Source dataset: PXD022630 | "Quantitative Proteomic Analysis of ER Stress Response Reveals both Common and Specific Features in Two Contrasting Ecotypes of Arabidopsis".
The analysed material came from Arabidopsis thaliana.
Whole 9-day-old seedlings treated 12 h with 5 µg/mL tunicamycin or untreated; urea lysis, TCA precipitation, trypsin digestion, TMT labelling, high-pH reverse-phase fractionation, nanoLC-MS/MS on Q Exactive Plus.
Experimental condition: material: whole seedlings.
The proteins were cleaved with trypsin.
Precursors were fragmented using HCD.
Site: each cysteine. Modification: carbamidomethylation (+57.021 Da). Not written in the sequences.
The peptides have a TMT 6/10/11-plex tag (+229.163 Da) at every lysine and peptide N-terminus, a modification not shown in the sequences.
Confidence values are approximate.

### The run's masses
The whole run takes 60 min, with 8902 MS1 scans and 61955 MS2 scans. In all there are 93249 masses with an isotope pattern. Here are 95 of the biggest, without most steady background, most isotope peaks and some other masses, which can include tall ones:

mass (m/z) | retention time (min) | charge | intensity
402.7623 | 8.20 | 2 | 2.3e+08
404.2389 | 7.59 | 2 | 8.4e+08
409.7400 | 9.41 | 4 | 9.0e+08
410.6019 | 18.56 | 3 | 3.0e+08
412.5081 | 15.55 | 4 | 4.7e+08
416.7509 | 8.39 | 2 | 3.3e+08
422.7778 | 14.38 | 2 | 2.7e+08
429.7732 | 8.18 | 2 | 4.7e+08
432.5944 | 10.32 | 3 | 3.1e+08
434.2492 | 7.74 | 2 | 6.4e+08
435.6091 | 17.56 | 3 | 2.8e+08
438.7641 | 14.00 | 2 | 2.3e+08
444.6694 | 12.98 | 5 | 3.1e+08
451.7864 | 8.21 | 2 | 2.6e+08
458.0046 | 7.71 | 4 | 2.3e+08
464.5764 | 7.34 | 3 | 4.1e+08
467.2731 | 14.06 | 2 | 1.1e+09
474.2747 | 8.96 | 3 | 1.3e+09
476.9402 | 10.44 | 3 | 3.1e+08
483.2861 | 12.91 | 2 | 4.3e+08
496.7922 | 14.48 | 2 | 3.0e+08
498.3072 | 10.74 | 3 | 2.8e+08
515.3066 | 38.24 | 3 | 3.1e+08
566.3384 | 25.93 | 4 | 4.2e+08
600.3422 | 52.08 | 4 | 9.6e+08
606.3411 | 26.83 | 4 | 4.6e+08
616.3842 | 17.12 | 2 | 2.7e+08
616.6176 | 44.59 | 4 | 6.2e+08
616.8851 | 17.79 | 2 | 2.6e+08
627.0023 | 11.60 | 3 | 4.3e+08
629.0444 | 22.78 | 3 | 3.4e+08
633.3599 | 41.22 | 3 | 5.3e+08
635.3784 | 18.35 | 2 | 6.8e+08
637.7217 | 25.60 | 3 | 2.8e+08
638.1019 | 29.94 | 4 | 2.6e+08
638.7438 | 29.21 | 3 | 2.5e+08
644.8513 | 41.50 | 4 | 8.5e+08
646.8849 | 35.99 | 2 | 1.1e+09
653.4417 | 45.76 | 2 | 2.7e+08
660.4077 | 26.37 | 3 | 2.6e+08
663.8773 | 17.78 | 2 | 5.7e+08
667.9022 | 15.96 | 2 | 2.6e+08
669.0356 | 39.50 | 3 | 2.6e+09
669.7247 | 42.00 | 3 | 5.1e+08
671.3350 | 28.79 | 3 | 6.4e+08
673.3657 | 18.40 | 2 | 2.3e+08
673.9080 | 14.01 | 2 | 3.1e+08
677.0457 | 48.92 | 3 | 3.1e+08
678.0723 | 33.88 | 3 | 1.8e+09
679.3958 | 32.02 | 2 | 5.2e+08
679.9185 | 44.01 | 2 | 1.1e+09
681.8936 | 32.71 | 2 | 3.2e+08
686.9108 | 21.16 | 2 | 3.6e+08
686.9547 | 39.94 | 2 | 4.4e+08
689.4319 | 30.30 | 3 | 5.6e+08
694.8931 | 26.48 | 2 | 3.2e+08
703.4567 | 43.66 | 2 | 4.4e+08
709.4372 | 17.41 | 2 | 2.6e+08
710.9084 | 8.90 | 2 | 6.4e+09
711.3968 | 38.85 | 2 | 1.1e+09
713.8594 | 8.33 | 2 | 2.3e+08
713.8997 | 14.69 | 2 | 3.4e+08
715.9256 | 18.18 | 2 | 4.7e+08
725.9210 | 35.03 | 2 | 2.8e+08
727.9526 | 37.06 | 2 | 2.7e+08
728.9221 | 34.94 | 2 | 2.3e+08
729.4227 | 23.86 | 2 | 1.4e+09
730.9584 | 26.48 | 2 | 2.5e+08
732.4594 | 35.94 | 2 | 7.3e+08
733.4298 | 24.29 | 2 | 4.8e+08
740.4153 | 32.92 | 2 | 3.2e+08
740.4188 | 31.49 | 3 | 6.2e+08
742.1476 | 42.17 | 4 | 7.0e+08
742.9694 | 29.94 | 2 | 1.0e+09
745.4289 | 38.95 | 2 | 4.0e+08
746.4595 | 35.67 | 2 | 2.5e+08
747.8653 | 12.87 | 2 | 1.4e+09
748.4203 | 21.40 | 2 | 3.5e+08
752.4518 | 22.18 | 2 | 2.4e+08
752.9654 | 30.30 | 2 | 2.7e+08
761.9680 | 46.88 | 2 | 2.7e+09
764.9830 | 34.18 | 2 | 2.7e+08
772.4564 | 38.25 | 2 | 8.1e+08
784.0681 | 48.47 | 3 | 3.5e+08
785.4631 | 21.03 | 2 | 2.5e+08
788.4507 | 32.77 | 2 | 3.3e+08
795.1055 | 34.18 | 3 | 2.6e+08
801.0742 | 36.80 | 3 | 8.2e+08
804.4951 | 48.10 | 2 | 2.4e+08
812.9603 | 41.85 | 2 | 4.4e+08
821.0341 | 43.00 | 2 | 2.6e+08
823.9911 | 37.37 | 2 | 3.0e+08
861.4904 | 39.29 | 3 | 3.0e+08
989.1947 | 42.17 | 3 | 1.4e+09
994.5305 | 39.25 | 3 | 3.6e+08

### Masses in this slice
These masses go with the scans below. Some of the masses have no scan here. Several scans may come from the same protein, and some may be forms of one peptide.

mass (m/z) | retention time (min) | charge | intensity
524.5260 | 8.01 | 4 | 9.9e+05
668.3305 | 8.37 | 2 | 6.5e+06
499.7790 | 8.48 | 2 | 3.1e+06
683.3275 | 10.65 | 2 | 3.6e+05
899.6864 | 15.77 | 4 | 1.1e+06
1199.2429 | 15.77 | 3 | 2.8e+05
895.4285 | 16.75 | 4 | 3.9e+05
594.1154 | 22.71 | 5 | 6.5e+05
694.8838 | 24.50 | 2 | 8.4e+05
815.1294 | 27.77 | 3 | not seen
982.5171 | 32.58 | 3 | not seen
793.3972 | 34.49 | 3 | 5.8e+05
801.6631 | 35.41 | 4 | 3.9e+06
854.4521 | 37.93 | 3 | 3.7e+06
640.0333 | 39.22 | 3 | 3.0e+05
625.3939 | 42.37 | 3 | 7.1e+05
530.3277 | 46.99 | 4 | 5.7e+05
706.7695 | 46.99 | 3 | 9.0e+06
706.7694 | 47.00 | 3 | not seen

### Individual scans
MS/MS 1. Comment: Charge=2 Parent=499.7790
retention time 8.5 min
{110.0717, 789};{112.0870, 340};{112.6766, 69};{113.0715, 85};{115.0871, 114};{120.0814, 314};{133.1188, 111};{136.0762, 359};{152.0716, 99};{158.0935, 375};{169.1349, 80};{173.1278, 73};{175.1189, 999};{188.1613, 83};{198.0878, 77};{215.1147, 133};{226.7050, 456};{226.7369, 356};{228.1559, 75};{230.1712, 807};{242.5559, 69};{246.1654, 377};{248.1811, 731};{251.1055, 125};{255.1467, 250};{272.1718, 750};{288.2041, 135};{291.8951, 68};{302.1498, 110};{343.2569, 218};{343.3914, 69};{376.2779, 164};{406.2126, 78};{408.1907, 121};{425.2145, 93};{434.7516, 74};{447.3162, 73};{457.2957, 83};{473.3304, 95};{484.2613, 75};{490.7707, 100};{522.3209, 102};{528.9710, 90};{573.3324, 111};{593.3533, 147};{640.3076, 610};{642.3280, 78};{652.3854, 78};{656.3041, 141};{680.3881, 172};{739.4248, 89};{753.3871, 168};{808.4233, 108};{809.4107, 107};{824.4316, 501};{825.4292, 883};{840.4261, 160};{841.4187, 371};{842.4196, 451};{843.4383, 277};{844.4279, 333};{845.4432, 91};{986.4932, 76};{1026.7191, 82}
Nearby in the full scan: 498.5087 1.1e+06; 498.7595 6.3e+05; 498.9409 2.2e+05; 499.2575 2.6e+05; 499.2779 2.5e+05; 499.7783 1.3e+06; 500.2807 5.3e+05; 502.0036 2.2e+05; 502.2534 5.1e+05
Marked peaks: none
Peptide matches: unidentified

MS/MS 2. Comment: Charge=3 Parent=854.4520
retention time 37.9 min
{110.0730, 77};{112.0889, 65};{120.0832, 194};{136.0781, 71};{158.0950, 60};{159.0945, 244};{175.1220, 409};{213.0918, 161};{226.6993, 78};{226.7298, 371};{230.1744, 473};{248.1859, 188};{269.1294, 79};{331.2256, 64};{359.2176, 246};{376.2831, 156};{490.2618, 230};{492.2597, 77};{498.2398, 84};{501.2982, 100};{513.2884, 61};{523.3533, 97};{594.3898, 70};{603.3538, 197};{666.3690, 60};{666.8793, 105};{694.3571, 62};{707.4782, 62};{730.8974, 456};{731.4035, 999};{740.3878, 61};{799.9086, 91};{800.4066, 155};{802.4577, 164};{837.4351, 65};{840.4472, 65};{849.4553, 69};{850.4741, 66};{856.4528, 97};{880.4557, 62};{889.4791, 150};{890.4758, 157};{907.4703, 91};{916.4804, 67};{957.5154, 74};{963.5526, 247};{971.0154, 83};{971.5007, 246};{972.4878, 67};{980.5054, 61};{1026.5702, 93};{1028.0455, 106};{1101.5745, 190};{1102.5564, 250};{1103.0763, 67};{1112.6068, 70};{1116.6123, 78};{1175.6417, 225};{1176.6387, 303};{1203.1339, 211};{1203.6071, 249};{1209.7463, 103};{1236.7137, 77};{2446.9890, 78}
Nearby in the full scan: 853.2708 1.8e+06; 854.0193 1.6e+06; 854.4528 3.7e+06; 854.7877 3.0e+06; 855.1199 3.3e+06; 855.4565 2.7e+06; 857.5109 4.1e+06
Marked peaks:
| m/z | ion |
|---|---|
| 175.1220 | y1 +R |
| 850.4741 | y6 |
| 963.5526 | y7 +I |
| 1175.6417 | y9 +PD |
| 666.3690 | y10(2+) +R |
| 730.8974 | y11(2+) +E |
| 880.4557 | y14(2+) +SPD |
| 359.2176 | b1 +E |
| 490.2618 | b2 +M |
| 603.3538 | b3 +L |
| 731.4035 | b4 +Q |
| 802.4577 | b5 +A |
| 889.4791 | b6 +S |
| 1101.5745 | b8 +PD |
| 799.9086 | b12(2+) |
| 856.4528 | b13(2+) +I |
| 971.0154 | b15(2+) +TQ |
| 158.0950 | y1-NH3 |
| 907.4703 | y15-NH3(2+) |
| 971.5007 | y16-NH3(2+) |
| 1028.0455 | y17-NH3(2+) |
| 331.2256 | a1 |
| 213.0918 | internal PD |
| 498.2398 | internal PDER |
| 112.0889 | Imm-R-NH3 |
| 120.0832 | Imm-F |
| 159.0945 | Imm-W |
| 230.1744 | tag ion |
| 800.4066 | b12(2+)+i |
| 890.4758 | b6+i |
| 1176.6387 | y9+i |
Peptide matches: {"EMLQASPDERPDITQIWFR": "secure, 99%"}
Source protein: non-specific serine/threonine protein kinase (C24_LOCUS9561, A0A5S9X3M0)

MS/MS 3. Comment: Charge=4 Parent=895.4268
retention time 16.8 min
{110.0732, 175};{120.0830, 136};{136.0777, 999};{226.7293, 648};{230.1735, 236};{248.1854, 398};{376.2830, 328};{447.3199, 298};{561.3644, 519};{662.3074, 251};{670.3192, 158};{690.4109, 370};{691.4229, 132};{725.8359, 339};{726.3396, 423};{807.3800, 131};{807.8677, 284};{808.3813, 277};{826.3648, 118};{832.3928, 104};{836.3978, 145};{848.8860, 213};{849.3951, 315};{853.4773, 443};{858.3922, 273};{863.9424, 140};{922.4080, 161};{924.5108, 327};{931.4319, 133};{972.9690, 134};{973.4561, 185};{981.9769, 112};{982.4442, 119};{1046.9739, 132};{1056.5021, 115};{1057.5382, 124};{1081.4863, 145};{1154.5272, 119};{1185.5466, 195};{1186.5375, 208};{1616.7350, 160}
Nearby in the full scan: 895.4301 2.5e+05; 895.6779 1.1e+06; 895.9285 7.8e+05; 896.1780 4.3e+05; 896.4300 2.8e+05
Marked peaks:
| m/z | ion |
|---|---|
| 376.2830 | y1 +K |
| 447.3199 | y2 +A |
| 561.3644 | y3 +N |
| 690.4109 | y4 +E |
| 853.4773 | y5 +Y |
| 924.5108 | y6 +A |
| 1056.5021 | b8 |
| 1185.5466 | b9 +E |
| 725.8359 | b11(2+) +HQ |
| 807.3800 | b12(2+) +Y |
| 931.4319 | b14(2+) +TF |
| 848.8860 | b13-H2O(2+) |
| 973.4561 | b15-NH3(2+) |
| 110.0732 | Imm-H |
| 120.0830 | Imm-F |
| 136.0777 | Imm-Y |
| 230.1735 | tag ion |
| 691.4229 | y4+i |
| 726.3396 | b11(2+)+i |
| 849.3951 | b13-H2O(2+)+i |
| 1186.5375 | b9+i |
Peptide matches: {"QEN(-17.03)SEGAQEHQYTFTQSEQGYAYENAK": "outside chance, 15%", "QENSEGAQ(-17.03)EHQYTFTQSEQGYAYENAK": "outside chance, 10%", "Q(-17.03)ENSEGAQEHQYTFTQSEQGYAYENAK": "outside chance, 5%"}
Source protein: Uncharacterized protein F15D2.28 (F15D2.28, Q9C7R4), if the peptide is right

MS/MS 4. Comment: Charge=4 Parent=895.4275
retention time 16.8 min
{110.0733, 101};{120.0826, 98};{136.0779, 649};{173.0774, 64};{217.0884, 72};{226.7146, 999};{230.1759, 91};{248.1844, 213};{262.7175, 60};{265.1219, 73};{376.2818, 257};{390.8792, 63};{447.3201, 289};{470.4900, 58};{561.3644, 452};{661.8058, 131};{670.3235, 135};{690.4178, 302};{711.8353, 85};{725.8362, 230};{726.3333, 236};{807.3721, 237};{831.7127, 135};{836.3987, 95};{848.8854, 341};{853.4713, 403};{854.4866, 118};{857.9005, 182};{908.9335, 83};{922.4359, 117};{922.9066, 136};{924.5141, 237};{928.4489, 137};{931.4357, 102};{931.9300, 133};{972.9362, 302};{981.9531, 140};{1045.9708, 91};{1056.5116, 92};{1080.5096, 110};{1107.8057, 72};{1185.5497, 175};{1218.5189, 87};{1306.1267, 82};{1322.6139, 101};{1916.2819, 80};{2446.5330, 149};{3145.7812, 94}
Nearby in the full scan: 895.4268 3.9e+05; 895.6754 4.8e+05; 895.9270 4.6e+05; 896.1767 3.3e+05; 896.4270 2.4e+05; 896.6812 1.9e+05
Marked peaks:
| m/z | ion |
|---|---|
| 376.2818 | y1 +K |
| 447.3201 | y2 +A |
| 561.3644 | y3 +N |
| 690.4178 | y4 +E |
| 853.4713 | y5 +Y |
| 924.5141 | y6 +A |
| 928.4489 | b7 |
| 1056.5116 | b8 +Q |
| 1185.5497 | b9 +E |
| 1322.6139 | b10 +H |
| 661.8058 | b10(2+) |
| 725.8362 | b11(2+) +Q |
| 807.3721 | b12(2+) +Y |
| 857.9005 | b13(2+) +T |
| 931.4357 | b14(2+) +F |
| 981.9531 | b15(2+) +T |
| 1045.9708 | b16(2+) +Q |
| 848.8854 | b13-H2O(2+) |
| 922.4359 | b14-H2O(2+) |
| 922.9066 | b14-NH3(2+) |
| 972.9362 | b15-H2O(2+) |
| 1080.5096 | b17-H2O(2+) |
| 217.0884 | internal SE |
| 265.1219 | internal YT |
| 110.0733 | Imm-H |
| 120.0826 | Imm-F |
| 136.0779 | Imm-Y |
| 230.1759 | tag ion |
| 726.3333 | b11(2+)+i |
| 854.4866 | y5+i |
| 931.9300 | b14(2+)+i |
Peptide matches: {"QEN(-17.03)SEGAQEHQYTFTQSEQGYAYENAK": "uncertain, 45%", "Q(-17.03)ENSEGAQEHQYTFTQSEQGYAYENAK": "outside chance, 20%", "QENSEGAQ(-17.03)EHQYTFTQSEQGYAYENAK": "outside chance, 10%"}
Source protein: Uncharacterized protein F15D2.28 (F15D2.28, Q9C7R4), if the peptide is right

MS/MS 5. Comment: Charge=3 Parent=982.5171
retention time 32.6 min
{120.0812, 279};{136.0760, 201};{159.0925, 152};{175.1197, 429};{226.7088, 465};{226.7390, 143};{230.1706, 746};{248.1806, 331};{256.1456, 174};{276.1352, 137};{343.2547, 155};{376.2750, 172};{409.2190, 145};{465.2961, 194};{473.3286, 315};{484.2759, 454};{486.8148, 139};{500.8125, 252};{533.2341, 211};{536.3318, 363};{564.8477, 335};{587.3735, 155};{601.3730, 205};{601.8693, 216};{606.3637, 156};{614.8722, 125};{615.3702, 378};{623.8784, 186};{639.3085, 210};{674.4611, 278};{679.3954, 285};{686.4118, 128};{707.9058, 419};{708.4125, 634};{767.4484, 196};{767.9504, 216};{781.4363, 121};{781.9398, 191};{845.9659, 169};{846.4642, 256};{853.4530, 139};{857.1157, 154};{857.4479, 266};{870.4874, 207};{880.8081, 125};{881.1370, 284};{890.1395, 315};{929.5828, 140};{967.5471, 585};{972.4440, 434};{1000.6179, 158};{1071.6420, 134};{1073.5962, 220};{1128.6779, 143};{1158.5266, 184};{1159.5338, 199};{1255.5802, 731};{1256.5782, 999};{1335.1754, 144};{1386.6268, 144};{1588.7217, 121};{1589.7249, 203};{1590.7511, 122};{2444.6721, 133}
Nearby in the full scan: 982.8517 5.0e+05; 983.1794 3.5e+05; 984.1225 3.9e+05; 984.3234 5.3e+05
Marked peaks:
| m/z | ion |
|---|---|
| 175.1197 | y1 +R |
| 409.2190 | y3 +SF |
| 639.3085 | y5 +TE |
| 972.4440 | y8 +GFE |
| 1158.5266 | y9 +W |
| 1255.5802 | y10 +P |
| 1588.7217 | y13 +GFE |
| 674.4611 | b2 +SK |
| 929.5828 | b5 +PAS |
| 465.2961 | b5(2+) |
| 1000.6179 | b6 +A |
| 500.8125 | b6(2+) |
| 1071.6420 | b7 +A |
| 536.3318 | b7(2+) |
| 1128.6779 | b8 +G |
| 564.8477 | b8(2+) |
| 615.3702 | b9(2+) +T |
| 679.3954 | b10(2+) +Q |
| 707.9058 | b11(2+) +G |
| 781.4363 | b12(2+) +F |
| 845.9659 | b13(2+) +E |
| 606.3637 | b9-H2O(2+) |
| 120.0812 | Imm-F |
| 159.0925 | Imm-W |
| 230.1706 | tag ion |
| 708.4125 | b11(2+)+i |
| 781.9398 | b12(2+)+i |
| 846.4642 | b13(2+)+i |
| 1159.5338 | y9+i |
| 1256.5782 | y10+i |
| 1589.7249 | y13+i |
| 1590.7511 | y13+2i |
Peptide matches: {"SKPASAAGTQGFEPWGFETESFR": "secure, 99%"}
Source protein: non-specific serine/threonine protein kinase (C24_LOCUS9561, A0A5S9X3M0)

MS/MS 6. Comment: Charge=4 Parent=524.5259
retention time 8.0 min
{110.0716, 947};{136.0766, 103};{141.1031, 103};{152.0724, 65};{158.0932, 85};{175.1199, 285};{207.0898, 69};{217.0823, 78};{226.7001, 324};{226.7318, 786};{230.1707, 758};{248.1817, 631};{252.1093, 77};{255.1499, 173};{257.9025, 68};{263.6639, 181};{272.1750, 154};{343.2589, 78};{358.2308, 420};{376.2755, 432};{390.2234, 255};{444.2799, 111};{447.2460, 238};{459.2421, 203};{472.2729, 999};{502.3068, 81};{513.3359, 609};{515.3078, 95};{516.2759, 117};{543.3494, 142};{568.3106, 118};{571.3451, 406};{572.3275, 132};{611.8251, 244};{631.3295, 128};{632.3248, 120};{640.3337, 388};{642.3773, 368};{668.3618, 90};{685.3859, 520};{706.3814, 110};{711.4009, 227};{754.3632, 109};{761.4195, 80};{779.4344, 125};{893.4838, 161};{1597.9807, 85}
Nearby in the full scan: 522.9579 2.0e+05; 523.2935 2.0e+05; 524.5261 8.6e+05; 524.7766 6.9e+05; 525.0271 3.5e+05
Marked peaks:
| m/z | ion |
|---|---|
| 376.2755 | y1 +K |
| 513.3359 | y2 +H |
| 642.3773 | y3 +E |
| 779.4344 | y4 +H |
| 390.2234 | y4(2+) |
| 893.4838 | y5 +N |
| 447.2460 | y5(2+) |
| 568.3106 | y7(2+) +EI |
| 611.8251 | y8(2+) +S |
| 640.3337 | y9(2+) +G |
| 358.2308 | b1 +Q |
| 472.2729 | b2 +N |
| 571.3451 | b3 +V |
| 685.3859 | b4 +N |
| 761.4195 | y4-H2O |
| 631.3295 | y9-H2O(2+) |
| 754.3632 | y11-NH3(2+) |
| 668.3618 | b4-NH3 |
| 444.2799 | a2 |
| 543.3494 | a3 |
| 217.0823 | internal SE |
| 252.1093 | internal NH |
| 110.0716 | Imm-H |
| 230.1707 | tag ion |
Peptide matches: {"QNVNMGSEINHEHK": "probable, 90%"}
Source protein: Uncharacterized protein F15D2.28 (F15D2.28, Q9C7R4)

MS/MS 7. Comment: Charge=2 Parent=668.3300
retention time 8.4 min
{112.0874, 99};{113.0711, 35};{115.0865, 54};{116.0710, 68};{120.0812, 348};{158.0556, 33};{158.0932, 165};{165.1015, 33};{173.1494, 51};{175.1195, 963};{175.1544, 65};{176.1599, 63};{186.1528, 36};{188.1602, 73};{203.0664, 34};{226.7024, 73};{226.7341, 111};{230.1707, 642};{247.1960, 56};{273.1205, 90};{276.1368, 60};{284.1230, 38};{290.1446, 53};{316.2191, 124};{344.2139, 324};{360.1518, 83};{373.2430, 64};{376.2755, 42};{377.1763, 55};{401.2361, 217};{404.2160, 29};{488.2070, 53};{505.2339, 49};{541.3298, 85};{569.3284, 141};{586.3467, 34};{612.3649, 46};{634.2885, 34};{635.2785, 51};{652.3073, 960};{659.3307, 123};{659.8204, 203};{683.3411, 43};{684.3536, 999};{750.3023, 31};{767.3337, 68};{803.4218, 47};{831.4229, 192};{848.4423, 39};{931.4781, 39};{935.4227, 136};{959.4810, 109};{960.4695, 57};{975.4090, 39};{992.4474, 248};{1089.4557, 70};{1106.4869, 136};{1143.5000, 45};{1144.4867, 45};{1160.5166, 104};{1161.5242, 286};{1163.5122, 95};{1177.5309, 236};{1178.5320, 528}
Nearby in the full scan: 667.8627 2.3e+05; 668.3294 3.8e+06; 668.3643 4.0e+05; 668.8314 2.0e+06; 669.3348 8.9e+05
Marked peaks:
| m/z | ion |
|---|---|
| 175.1195 | y1 +R |
| 290.1446 | y2 +D |
| 377.1763 | y3 +S |
| 505.2339 | y4 +Q |
| 652.3073 | y5 +F |
| 767.3337 | y6 +D |
| 935.4227 | y8 +PA |
| 992.4474 | y9 +G |
| 344.2139 | b1 +N |
| 401.2361 | b2 +G |
| 569.3284 | b4 +PA |
| 684.3536 | b5 +D |
| 831.4229 | b6 +F |
| 959.4810 | b7 +Q |
| 158.0932 | y1-NH3 |
| 273.1205 | y2-NH3 |
| 360.1518 | y3-NH3 |
| 488.2070 | y4-NH3 |
| 635.2785 | y5-NH3 |
| 750.3023 | y6-NH3 |
| 316.2191 | a1 |
| 373.2430 | a2 |
| 541.3298 | a4 |
| 803.4218 | a6 |
| 931.4781 | a7 |
| 659.3307 | precursor-H2O(2+) |
| 659.8204 | precursor-NH3(2+) |
| 203.0664 | internal SD |
| 276.1368 | internal FQ |
| 284.1230 | internal PAD |
| 112.0874 | Imm-R-NH3 |
| 120.0812 | Imm-F |
| 230.1707 | tag ion |
| 960.4695 | b7+i |
Peptide matches: {"NGPADFQSDR": "probable, 90%"}
Source protein: Uncharacterized protein F15D2.28 (F15D2.28, Q9C7R4)

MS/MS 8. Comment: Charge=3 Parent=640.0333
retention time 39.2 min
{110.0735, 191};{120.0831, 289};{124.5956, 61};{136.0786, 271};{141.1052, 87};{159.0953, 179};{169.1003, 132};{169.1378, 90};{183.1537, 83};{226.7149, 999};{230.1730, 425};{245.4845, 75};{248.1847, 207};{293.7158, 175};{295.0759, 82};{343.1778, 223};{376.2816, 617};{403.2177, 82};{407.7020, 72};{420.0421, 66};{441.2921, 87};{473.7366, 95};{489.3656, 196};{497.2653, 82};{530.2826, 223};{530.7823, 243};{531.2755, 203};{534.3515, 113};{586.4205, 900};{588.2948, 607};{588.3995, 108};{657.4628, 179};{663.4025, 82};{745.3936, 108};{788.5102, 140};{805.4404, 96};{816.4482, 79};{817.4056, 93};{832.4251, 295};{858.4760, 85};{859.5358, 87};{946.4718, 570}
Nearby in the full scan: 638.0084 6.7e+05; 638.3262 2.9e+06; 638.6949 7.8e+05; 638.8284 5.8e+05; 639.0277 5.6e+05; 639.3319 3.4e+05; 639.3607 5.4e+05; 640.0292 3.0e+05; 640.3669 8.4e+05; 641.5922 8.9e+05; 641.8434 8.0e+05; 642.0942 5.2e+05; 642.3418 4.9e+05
Marked peaks:
| m/z | ion |
|---|---|
| 376.2816 | y1 +K |
| 489.3656 | y2 +I |
| 586.4205 | y3 +P |
| 293.7158 | y3(2+) |
| 657.4628 | y4 +A |
| 788.5102 | y5 +M |
| 859.5358 | y6 +A |
| 531.2755 | b3 +DGE |
| 588.2948 | b4 +G |
| 832.4251 | b6 +PF |
| 946.4718 | b7 +N |
| 141.1052 | internal AP-CO |
| 169.1003 | internal AP |
| 120.0831 | Imm-F |
| 230.1730 | tag ion |
Peptide matches: {"DGEGPFNLAMAPIK": "secure, 99%"}
Source protein: Cytochrome c biogenesis protein CCS1, chloroplastic (CCS1, Q9XIA4)

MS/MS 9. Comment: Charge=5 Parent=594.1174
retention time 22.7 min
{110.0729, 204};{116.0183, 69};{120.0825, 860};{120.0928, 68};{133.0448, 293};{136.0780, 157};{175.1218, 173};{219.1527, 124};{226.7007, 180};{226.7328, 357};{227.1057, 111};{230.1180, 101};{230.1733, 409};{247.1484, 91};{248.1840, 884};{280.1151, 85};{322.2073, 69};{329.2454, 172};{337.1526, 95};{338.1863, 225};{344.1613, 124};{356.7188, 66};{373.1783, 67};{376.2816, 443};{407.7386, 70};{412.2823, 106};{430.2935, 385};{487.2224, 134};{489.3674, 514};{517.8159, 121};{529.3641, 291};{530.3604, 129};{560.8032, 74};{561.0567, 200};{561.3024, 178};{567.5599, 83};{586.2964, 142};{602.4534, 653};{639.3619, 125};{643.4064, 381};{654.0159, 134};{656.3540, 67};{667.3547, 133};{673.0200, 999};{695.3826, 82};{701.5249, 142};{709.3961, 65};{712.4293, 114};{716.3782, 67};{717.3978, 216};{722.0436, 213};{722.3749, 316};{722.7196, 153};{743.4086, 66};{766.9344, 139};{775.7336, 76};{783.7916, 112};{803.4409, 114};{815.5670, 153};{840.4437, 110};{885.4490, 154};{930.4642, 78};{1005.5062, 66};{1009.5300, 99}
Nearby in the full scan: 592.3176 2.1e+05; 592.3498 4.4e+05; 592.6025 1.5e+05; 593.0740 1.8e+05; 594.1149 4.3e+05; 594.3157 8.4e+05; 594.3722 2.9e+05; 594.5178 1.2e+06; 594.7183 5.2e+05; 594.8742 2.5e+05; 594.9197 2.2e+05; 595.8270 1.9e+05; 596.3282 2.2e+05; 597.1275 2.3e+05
Marked peaks: none
Peptide matches: not identified

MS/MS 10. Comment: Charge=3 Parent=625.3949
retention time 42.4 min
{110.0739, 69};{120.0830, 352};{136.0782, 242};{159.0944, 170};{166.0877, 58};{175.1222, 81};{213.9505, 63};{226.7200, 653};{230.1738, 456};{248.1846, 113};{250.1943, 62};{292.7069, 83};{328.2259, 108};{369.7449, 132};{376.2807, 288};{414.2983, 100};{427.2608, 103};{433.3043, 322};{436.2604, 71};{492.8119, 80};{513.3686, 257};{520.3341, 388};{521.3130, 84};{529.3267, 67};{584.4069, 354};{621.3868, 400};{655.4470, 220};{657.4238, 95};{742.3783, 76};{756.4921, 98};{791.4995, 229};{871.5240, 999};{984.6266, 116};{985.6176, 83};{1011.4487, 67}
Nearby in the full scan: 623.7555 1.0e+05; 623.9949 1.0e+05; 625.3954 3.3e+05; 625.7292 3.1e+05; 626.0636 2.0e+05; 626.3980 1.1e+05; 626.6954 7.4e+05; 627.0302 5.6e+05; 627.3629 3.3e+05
Marked peaks:
| m/z | ion |
|---|---|
| 376.2807 | y1 +K |
| 433.3043 | y2 +G |
| 520.3341 | y3 +S |
| 621.3868 | y4 +T |
| 791.4995 | y6 +GL |
| 414.2983 | b2 +AL |
| 513.3686 | b3 +V |
| 584.4069 | b4 +A |
| 655.4470 | b5 +A |
| 756.4921 | b6 +T |
| 871.5240 | b7 +D |
| 230.1738 | tag ion |
Peptide matches: {"ALVAATDLVGLTSGK": "secure, 99%"}
Source protein: hypothetical protein (AT9943_LOCUS14567, A0A7G2EWM1)

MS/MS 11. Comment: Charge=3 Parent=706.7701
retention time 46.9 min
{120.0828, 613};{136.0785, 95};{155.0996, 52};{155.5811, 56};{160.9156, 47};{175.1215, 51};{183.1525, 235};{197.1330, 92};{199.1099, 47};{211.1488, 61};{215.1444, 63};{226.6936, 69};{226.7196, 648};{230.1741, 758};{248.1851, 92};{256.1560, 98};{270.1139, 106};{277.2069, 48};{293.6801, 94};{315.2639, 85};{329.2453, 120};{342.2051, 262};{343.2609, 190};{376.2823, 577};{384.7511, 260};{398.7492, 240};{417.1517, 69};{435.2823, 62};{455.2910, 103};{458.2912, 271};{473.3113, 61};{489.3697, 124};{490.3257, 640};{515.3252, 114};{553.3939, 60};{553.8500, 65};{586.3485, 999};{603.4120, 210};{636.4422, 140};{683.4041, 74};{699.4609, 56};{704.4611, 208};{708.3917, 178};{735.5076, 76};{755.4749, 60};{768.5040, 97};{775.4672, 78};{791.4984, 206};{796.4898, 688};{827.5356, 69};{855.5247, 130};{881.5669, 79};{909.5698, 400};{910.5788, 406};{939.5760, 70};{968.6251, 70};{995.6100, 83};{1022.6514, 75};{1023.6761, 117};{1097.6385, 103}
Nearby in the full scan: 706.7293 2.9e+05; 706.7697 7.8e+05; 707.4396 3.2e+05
Marked peaks:
| m/z | ion |
|---|---|
| 376.2823 | y1 +K |
| 490.3257 | y2 +N |
| 603.4120 | y3 +L |
| 704.4611 | y4 +T |
| 791.4984 | y5 +S |
| 343.2609 | b1 +L |
| 458.2912 | b2 +D |
| 586.3485 | b3 +Q |
| 683.4041 | b4 +P |
| 796.4898 | b5 +I |
| 909.5698 | b6 +I |
| 1022.6514 | b7 +L |
| 315.2639 | a1 |
| 768.5040 | a5 |
| 183.1525 | internal PI-CO |
| 197.1330 | internal LT-H2O |
| 211.1488 | internal PI |
| 215.1444 | internal LT |
| 120.0828 | Imm-F |
| 230.1741 | tag ion |
| 910.5788 | b6+i |
Peptide matches: {"LDQPIILTGFSTLNK": "secure, 99%"}
Source protein: Acetyl-CoA carboxylase 1 (ACC1, Q38970) (or a close relative)

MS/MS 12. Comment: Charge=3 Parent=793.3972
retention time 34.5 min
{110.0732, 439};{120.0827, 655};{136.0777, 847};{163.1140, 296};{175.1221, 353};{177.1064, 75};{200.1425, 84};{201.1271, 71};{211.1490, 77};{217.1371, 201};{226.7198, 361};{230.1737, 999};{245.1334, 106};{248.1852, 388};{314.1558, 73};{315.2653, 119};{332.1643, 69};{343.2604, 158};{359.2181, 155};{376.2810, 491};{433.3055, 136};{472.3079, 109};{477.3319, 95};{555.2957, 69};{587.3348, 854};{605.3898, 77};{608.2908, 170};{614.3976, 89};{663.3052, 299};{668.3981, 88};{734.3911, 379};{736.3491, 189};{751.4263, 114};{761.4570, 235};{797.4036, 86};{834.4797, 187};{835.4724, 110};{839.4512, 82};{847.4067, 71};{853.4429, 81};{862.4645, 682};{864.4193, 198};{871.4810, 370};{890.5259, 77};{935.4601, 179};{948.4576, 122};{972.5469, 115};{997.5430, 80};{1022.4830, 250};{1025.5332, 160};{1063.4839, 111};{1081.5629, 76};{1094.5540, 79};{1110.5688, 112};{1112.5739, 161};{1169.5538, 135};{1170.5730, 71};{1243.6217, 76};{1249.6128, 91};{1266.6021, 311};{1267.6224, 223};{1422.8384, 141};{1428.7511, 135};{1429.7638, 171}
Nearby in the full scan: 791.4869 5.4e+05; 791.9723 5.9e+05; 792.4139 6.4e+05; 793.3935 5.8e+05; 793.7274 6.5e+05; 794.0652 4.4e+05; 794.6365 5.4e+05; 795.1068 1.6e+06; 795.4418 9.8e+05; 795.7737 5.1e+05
Marked peaks:
| m/z | ion |
|---|---|
| 175.1221 | y1 +R |
| 608.2908 | y5 |
| 736.3491 | y6 +Q |
| 864.4193 | y7 +Q |
| 935.4601 | y8 +A |
| 1022.4830 | y9 +S |
| 1169.5538 | y10 +F |
| 1266.6021 | y11 +P |
| 359.2181 | b1 +E |
| 472.3079 | b2 +L |
| 587.3348 | b3 +D |
| 734.3911 | b4 +F |
| 862.4645 | b5 +Q |
| 1025.5332 | b6 +Y |
| 1112.5739 | b7 +S |
| 245.1334 | y2-NH3 |
| 1094.5540 | b7-H2O |
| 834.4797 | a5 |
| 997.5430 | a6 |
| 314.1558 | internal SPF-H2O |
| 332.1643 | internal SPF |
| 120.0827 | Imm-F |
| 136.0777 | Imm-Y |
| 230.1737 | tag ion |
| 835.4724 | a5+i |
| 1170.5730 | y10+i |
| 1267.6224 | y11+i |
Peptide matches: {"ELDFQYSPFSAQQSMQSR": "secure, 99%"}
Source protein: Uncharacterized protein F15D2.28 (F15D2.28, Q9C7R4)

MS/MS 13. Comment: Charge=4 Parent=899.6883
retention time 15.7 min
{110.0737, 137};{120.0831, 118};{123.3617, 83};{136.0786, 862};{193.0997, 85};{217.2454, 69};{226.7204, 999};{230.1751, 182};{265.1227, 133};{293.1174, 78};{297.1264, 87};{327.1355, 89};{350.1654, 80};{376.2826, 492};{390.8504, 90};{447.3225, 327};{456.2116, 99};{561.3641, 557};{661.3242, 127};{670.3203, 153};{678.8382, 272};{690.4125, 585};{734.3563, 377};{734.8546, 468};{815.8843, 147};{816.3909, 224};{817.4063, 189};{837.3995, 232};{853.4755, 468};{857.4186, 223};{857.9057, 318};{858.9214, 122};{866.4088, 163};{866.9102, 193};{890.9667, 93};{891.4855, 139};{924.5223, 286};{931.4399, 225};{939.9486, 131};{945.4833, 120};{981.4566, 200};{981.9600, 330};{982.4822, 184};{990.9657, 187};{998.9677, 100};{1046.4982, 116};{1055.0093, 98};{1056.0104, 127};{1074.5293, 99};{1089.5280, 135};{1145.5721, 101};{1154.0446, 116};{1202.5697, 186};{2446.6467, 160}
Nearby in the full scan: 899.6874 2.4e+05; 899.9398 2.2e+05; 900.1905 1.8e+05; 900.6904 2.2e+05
Marked peaks:
| m/z | ion |
|---|---|
| 376.2826 | y1 +K |
| 447.3225 | y2 +A |
| 561.3641 | y3 +N |
| 690.4125 | y4 +E |
| 853.4755 | y5 +Y |
| 924.5223 | y6 +A |
| 817.4063 | b5 |
| 1202.5697 | b9 |
| 670.3203 | b10(2+) +H |
| 734.3563 | b11(2+) +Q |
| 815.8843 | b12(2+) +Y |
| 866.4088 | b13(2+) +T |
| 939.9486 | b14(2+) +F |
| 1056.0104 | y16-H2O(2+) |
| 661.3242 | b10-H2O(2+) |
| 857.9057 | b13-NH3(2+) |
| 931.4399 | b14-NH3(2+) |
| 981.4566 | b15-H2O(2+) |
| 981.9600 | b15-NH3(2+) |
| 265.1227 | internal YT |
| 293.1174 | internal YE |
| 110.0737 | Imm-H |
| 120.0831 | Imm-F |
| 136.0786 | Imm-Y |
| 230.1751 | tag ion |
| 734.8546 | b11(2+)+i |
| 816.3909 | b12(2+)+i |
| 866.9102 | b13(2+)+i |
Peptide matches: {"QENSEGAQEHQYTFTQSEQGYAYENAK": "secure, 99%"}
Source protein: Uncharacterized protein F15D2.28 (F15D2.28, Q9C7R4)

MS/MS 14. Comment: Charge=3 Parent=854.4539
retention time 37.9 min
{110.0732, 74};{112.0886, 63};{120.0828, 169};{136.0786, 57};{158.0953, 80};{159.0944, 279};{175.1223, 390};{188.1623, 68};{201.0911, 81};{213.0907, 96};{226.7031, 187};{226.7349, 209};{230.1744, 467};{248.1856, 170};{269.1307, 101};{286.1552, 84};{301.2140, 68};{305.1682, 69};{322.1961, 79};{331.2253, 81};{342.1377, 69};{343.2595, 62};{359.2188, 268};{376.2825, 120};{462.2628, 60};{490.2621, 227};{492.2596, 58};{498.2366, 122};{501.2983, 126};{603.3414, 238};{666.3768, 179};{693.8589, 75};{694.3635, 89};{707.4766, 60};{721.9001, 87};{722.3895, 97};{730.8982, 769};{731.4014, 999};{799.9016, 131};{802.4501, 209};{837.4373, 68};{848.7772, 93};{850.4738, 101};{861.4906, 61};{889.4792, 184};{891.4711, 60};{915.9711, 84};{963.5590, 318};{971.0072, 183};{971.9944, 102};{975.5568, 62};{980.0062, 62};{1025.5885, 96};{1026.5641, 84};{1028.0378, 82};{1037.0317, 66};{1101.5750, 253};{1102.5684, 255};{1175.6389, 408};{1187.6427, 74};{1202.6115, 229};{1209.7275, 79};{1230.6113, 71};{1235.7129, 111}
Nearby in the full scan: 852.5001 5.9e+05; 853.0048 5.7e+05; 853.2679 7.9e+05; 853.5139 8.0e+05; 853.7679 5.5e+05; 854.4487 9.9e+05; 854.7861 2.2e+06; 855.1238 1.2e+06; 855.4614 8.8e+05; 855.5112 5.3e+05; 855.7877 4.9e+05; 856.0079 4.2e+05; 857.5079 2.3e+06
Same precursor as scan 2 and at about the same time. The peaks in common include that scan's b12(2+), b15(2+), y1, y6, y7, y9, y10(2+) and y11(2+).
Marked peaks:
| m/z | ion |
|---|---|
| 175.1223 | y1 +R |
| 322.1961 | y2 +F |
| 850.4738 | y6 |
| 963.5590 | y7 +I |
| 1175.6389 | y9 +PD |
| 666.3768 | y10(2+) +R |
| 730.8982 | y11(2+) +E |
| 915.9711 | y15(2+) |
| 980.0062 | y16(2+) +Q |
| 359.2188 | b1 +E |
| 490.2621 | b2 +M |
| 603.3414 | b3 +L |
| 731.4014 | b4 +Q |
| 802.4501 | b5 +A |
| 889.4792 | b6 +S |
| 1101.5750 | b8 +PD |
| 1230.6113 | b9 +E |
| 693.8589 | b10(2+) +R |
| 799.9016 | b12(2+) +PD |
| 971.0072 | b15(2+) +ITQ |
| 158.0953 | y1-NH3 |
| 305.1682 | y2-NH3 |
| 721.9001 | y11-H2O(2+) |
| 722.3895 | y11-NH3(2+) |
| 1028.0378 | y17-NH3(2+) |
| 331.2253 | a1 |
| 462.2628 | a2 |
| 861.4906 | a6 |
| 1202.6115 | a9 |
| 848.7772 | precursor-NH3(3+) |
| 213.0907 | internal PD |
| 286.1552 | internal ER |
| 342.1377 | internal PDE |
| 498.2366 | internal PDER |
| 112.0886 | Imm-R-NH3 |
| 120.0828 | Imm-F |
| 159.0944 | Imm-W |
| 230.1744 | tag ion |
| 694.3635 | b10(2+)+i |
| 1102.5684 | b8+i |
Peptide matches: {"EMLQASPDERPDITQIWFR": "secure, 99%"}
Source protein: non-specific serine/threonine protein kinase (C24_LOCUS9561, A0A5S9X3M0)

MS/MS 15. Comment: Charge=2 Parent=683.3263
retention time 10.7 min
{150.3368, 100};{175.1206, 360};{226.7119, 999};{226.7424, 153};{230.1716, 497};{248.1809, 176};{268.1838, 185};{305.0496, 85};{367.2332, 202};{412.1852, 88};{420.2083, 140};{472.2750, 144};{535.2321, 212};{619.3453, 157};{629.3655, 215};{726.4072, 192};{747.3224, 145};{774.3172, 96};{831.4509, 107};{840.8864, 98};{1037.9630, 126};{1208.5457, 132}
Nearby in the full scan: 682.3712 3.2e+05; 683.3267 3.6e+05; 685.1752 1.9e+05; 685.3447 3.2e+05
Marked peaks:
| m/z | ion |
|---|---|
| 175.1206 | y1 +R |
| 420.2083 | y3 +MN |
| 535.2321 | y4 +D |
| 747.3224 | y6 +PD |
| 472.2750 | b2 +NQ |
| 619.3453 | b3 +F |
| 230.1716 | tag ion |
Peptide matches: {"NQFPDDMNR": "probable, 90%"}
Source protein: Cytochrome c biogenesis protein CCS1, chloroplastic (CCS1, Q9XIA4)

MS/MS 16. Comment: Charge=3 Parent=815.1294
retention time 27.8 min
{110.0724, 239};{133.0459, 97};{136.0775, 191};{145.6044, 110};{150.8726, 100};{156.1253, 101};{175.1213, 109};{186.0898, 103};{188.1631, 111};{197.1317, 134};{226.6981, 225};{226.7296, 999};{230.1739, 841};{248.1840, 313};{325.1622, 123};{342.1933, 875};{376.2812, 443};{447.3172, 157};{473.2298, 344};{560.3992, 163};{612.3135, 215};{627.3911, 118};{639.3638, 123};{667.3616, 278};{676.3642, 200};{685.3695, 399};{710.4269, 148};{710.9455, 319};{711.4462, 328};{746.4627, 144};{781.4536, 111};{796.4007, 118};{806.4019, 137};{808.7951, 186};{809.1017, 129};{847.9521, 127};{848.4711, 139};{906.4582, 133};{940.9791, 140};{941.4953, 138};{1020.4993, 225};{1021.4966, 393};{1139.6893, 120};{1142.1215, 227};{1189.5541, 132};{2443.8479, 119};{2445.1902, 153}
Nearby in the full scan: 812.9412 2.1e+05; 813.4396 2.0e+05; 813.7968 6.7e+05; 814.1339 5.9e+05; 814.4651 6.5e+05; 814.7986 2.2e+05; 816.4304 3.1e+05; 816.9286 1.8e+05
Marked peaks: none
Peptide matches: none found

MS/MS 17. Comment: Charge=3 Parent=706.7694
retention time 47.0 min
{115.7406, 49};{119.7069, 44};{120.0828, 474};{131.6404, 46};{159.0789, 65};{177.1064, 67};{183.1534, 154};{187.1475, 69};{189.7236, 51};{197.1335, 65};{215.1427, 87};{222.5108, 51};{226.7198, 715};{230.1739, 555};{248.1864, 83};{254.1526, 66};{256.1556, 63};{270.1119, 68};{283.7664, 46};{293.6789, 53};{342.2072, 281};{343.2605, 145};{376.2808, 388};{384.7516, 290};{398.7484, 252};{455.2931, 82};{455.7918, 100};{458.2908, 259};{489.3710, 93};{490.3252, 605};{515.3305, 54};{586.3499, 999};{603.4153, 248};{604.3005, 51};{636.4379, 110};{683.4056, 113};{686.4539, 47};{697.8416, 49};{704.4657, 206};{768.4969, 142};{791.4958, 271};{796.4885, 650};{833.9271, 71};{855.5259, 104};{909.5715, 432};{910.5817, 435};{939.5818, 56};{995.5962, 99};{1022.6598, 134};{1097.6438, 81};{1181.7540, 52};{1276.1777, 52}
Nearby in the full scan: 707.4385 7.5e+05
The same precursor as scan 11 and at about the same time. Shared peaks include scan 11's b5, b6, b7, y1, y2, y3, y4 and y5.
Marked peaks:
| m/z | ion |
|---|---|
| 376.2808 | y1 +K |
| 490.3252 | y2 +N |
| 603.4153 | y3 +L |
| 704.4657 | y4 +T |
| 791.4958 | y5 +S |
| 995.5962 | y7 +GF |
| 343.2605 | b1 +L |
| 458.2908 | b2 +D |
| 586.3499 | b3 +Q |
| 683.4056 | b4 +P |
| 796.4885 | b5 +I |
| 909.5715 | b6 +I |
| 1022.6598 | b7 +L |
| 686.4539 | y4-H2O |
| 768.4969 | a5 |
| 159.0789 | internal TG |
| 187.1475 | internal LT-CO |
| 197.1335 | internal LT-H2O |
| 215.1427 | internal LT |
| 120.0828 | Imm-F |
| 230.1739 | tag ion |
| 910.5817 | b6+i |
Peptide matches: {"LDQPIILTGFSTLNK": "secure, 99%"}
Source protein: Acetyl-CoA carboxylase 1 (ACC1, Q38970) (or a close relative)

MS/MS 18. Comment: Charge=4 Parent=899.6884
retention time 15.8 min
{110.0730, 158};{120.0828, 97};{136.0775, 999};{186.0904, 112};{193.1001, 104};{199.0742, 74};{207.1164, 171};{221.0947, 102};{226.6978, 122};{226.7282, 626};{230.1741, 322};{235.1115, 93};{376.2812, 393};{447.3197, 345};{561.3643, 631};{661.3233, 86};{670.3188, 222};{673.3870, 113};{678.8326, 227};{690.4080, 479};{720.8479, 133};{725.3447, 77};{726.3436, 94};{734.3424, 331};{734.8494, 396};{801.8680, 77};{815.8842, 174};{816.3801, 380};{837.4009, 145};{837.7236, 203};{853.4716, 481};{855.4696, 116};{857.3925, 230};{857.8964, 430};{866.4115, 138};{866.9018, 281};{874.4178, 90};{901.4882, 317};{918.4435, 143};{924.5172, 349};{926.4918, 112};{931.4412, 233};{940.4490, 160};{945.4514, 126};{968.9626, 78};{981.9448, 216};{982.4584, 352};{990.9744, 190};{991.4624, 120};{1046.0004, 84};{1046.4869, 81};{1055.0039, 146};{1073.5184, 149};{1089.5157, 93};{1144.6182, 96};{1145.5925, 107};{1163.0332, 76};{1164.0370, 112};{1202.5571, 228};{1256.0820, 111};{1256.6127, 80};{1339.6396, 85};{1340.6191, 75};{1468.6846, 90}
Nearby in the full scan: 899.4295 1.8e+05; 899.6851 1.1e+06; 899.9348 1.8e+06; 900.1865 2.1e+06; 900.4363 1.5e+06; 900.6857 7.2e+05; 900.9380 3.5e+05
The same precursor as scan 13 and at about the same time. The peaks in common include scan 13's b12(2+), b13(2+), y1, y2, y3, y4, y5 and y6.
Marked peaks:
| m/z | ion |
|---|---|
| 376.2812 | y1 +K |
| 447.3197 | y2 +A |
| 561.3643 | y3 +N |
| 690.4080 | y4 +E |
| 853.4716 | y5 +Y |
| 924.5172 | y6 +A |
| 1144.6182 | y8 +GY |
| 874.4178 | b6 |
| 945.4514 | b7 +A |
| 1073.5184 | b8 +Q |
| 1202.5571 | b9 +E |
| 1339.6396 | b10 +H |
| 670.3188 | b10(2+) |
| 734.3424 | b11(2+) +Q |
| 815.8842 | b12(2+) +Y |
| 866.4115 | b13(2+) +T |
| 673.3870 | y4-NH3 |
| 857.3925 | b6-NH3 |
| 661.3233 | b10-H2O(2+) |
| 725.3447 | b11-H2O(2+) |
| 857.8964 | b13-NH3(2+) |
| 931.4412 | b14-NH3(2+) |
| 981.9448 | b15-NH3(2+) |
| 1046.0004 | b16-NH3(2+) |
| 1089.5157 | b17-NH3(2+) |
| 186.0904 | internal QG |
| 193.1001 | internal GY-CO |
| 207.1164 | internal YA-CO |
| 221.0947 | internal GY |
| 235.1115 | internal YA |
| 110.0730 | Imm-H |
| 120.0828 | Imm-F |
| 136.0775 | Imm-Y |
| 230.1741 | tag ion |
| 734.8494 | b11(2+)+i |
| 866.9018 | b13(2+)+i |
| 982.4584 | b15-NH3(2+)+i |
| 1046.4869 | b16-NH3(2+)+i |
Peptide matches: {"QENSEGAQEHQYTFTQSEQGYAYENAK": "secure, 99%"}
Source protein: Uncharacterized protein F15D2.28 (F15D2.28, Q9C7R4)

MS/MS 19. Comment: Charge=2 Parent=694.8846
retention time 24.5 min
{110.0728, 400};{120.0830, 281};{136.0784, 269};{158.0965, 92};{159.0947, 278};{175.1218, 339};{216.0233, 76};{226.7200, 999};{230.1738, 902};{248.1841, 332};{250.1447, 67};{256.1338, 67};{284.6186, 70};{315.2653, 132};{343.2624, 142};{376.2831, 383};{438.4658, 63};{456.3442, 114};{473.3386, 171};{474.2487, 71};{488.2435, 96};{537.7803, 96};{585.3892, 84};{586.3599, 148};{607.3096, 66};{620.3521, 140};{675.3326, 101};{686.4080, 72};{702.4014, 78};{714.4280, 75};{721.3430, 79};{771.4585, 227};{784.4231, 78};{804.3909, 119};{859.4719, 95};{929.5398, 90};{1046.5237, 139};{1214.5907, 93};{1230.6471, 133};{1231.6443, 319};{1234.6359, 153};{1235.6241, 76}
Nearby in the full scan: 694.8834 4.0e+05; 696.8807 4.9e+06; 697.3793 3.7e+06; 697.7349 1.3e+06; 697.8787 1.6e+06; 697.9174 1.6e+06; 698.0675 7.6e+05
Marked peaks:
| m/z | ion |
|---|---|
| 175.1218 | y1 +R |
| 675.3326 | y5 |
| 804.3909 | y6 +E |
| 1046.5237 | y8 +LE |
| 343.2624 | b1 +L |
| 456.3442 | b2 +L |
| 585.3892 | b3 +E |
| 714.4280 | b4 +E |
| 771.4585 | b5 +G |
| 158.0965 | y1-NH3 |
| 315.2653 | a1 |
| 159.0947 | Imm-W |
| 230.1738 | tag ion |
Peptide matches: {"LLEEGWQER": "secure, 99%"}
Source protein: PORR domain-containing protein (Q8L9L1)

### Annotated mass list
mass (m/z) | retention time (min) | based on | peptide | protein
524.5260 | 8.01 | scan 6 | QNVNMGSEINHEHK | F15D2.28
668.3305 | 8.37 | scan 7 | NGPADFQSDR | F15D2.28
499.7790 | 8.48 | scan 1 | unknown | -
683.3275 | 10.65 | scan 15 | NQFPDDMNR | CCS1
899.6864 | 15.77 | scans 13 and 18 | QENSEGAQEHQYTFTQSEQGYAYENAK | F15D2.28
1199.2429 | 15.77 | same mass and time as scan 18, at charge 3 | QENSEGAQEHQYTFTQSEQGYAYENAK | F15D2.28
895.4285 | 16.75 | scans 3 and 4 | QEN(-17.03)SEGAQEHQYTFTQSEQGYAYENAK (only a guess) | F15D2.28, if the peptide is right
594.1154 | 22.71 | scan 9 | unknown | -
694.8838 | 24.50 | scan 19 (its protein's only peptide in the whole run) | LLEEGWQER | PORR domain-containing protein (Q8L9L1) (rests on one peptide)
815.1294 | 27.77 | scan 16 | unknown | -
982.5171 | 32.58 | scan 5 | SKPASAAGTQGFEPWGFETESFR | non-specific serine/threonine protein kinase (A0A5S9X3M0)
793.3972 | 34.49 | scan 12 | ELDFQYSPFSAQQSMQSR | F15D2.28
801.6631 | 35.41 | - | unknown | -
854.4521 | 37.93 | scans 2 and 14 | EMLQASPDERPDITQIWFR | non-specific serine/threonine protein kinase (A0A5S9X3M0)
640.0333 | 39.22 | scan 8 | DGEGPFNLAMAPIK | CCS1
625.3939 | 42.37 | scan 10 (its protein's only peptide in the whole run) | ALVAATDLVGLTSGK | hypothetical protein (A0A7G2EWM1) (rests on one peptide)
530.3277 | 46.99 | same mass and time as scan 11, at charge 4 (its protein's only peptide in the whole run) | LDQPIILTGFSTLNK | ACC1 (or a close relative) (rests on one peptide)
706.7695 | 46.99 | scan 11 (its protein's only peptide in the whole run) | LDQPIILTGFSTLNK | ACC1 (or a close relative) (rests on one peptide)
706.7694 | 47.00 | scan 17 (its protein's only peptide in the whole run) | LDQPIILTGFSTLNK | ACC1 (or a close relative) (rests on one peptide)

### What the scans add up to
- Scans 2, 5 and 14: 2 peptides of non-specific serine/threonine protein kinase (C24_LOCUS9561, A0A5S9X3M0). These scans cover residues 288-306 and 613-635 of its 683 residues.
- Scans 6, 7, 12, 13 and 18: 4 peptides of Uncharacterized protein F15D2.28 (F15D2.28, Q9C7R4). These scans cover residues 237-250, 288-297, 477-503 and 552-569 of its 858 residues. Scans 3 and 4 may belong here too.
- Scans 8 and 15: 2 peptides of Cytochrome c biogenesis protein CCS1, chloroplastic (CCS1, Q9XIA4). These scans cover residues 380-393 and 519-527 of its 547 residues.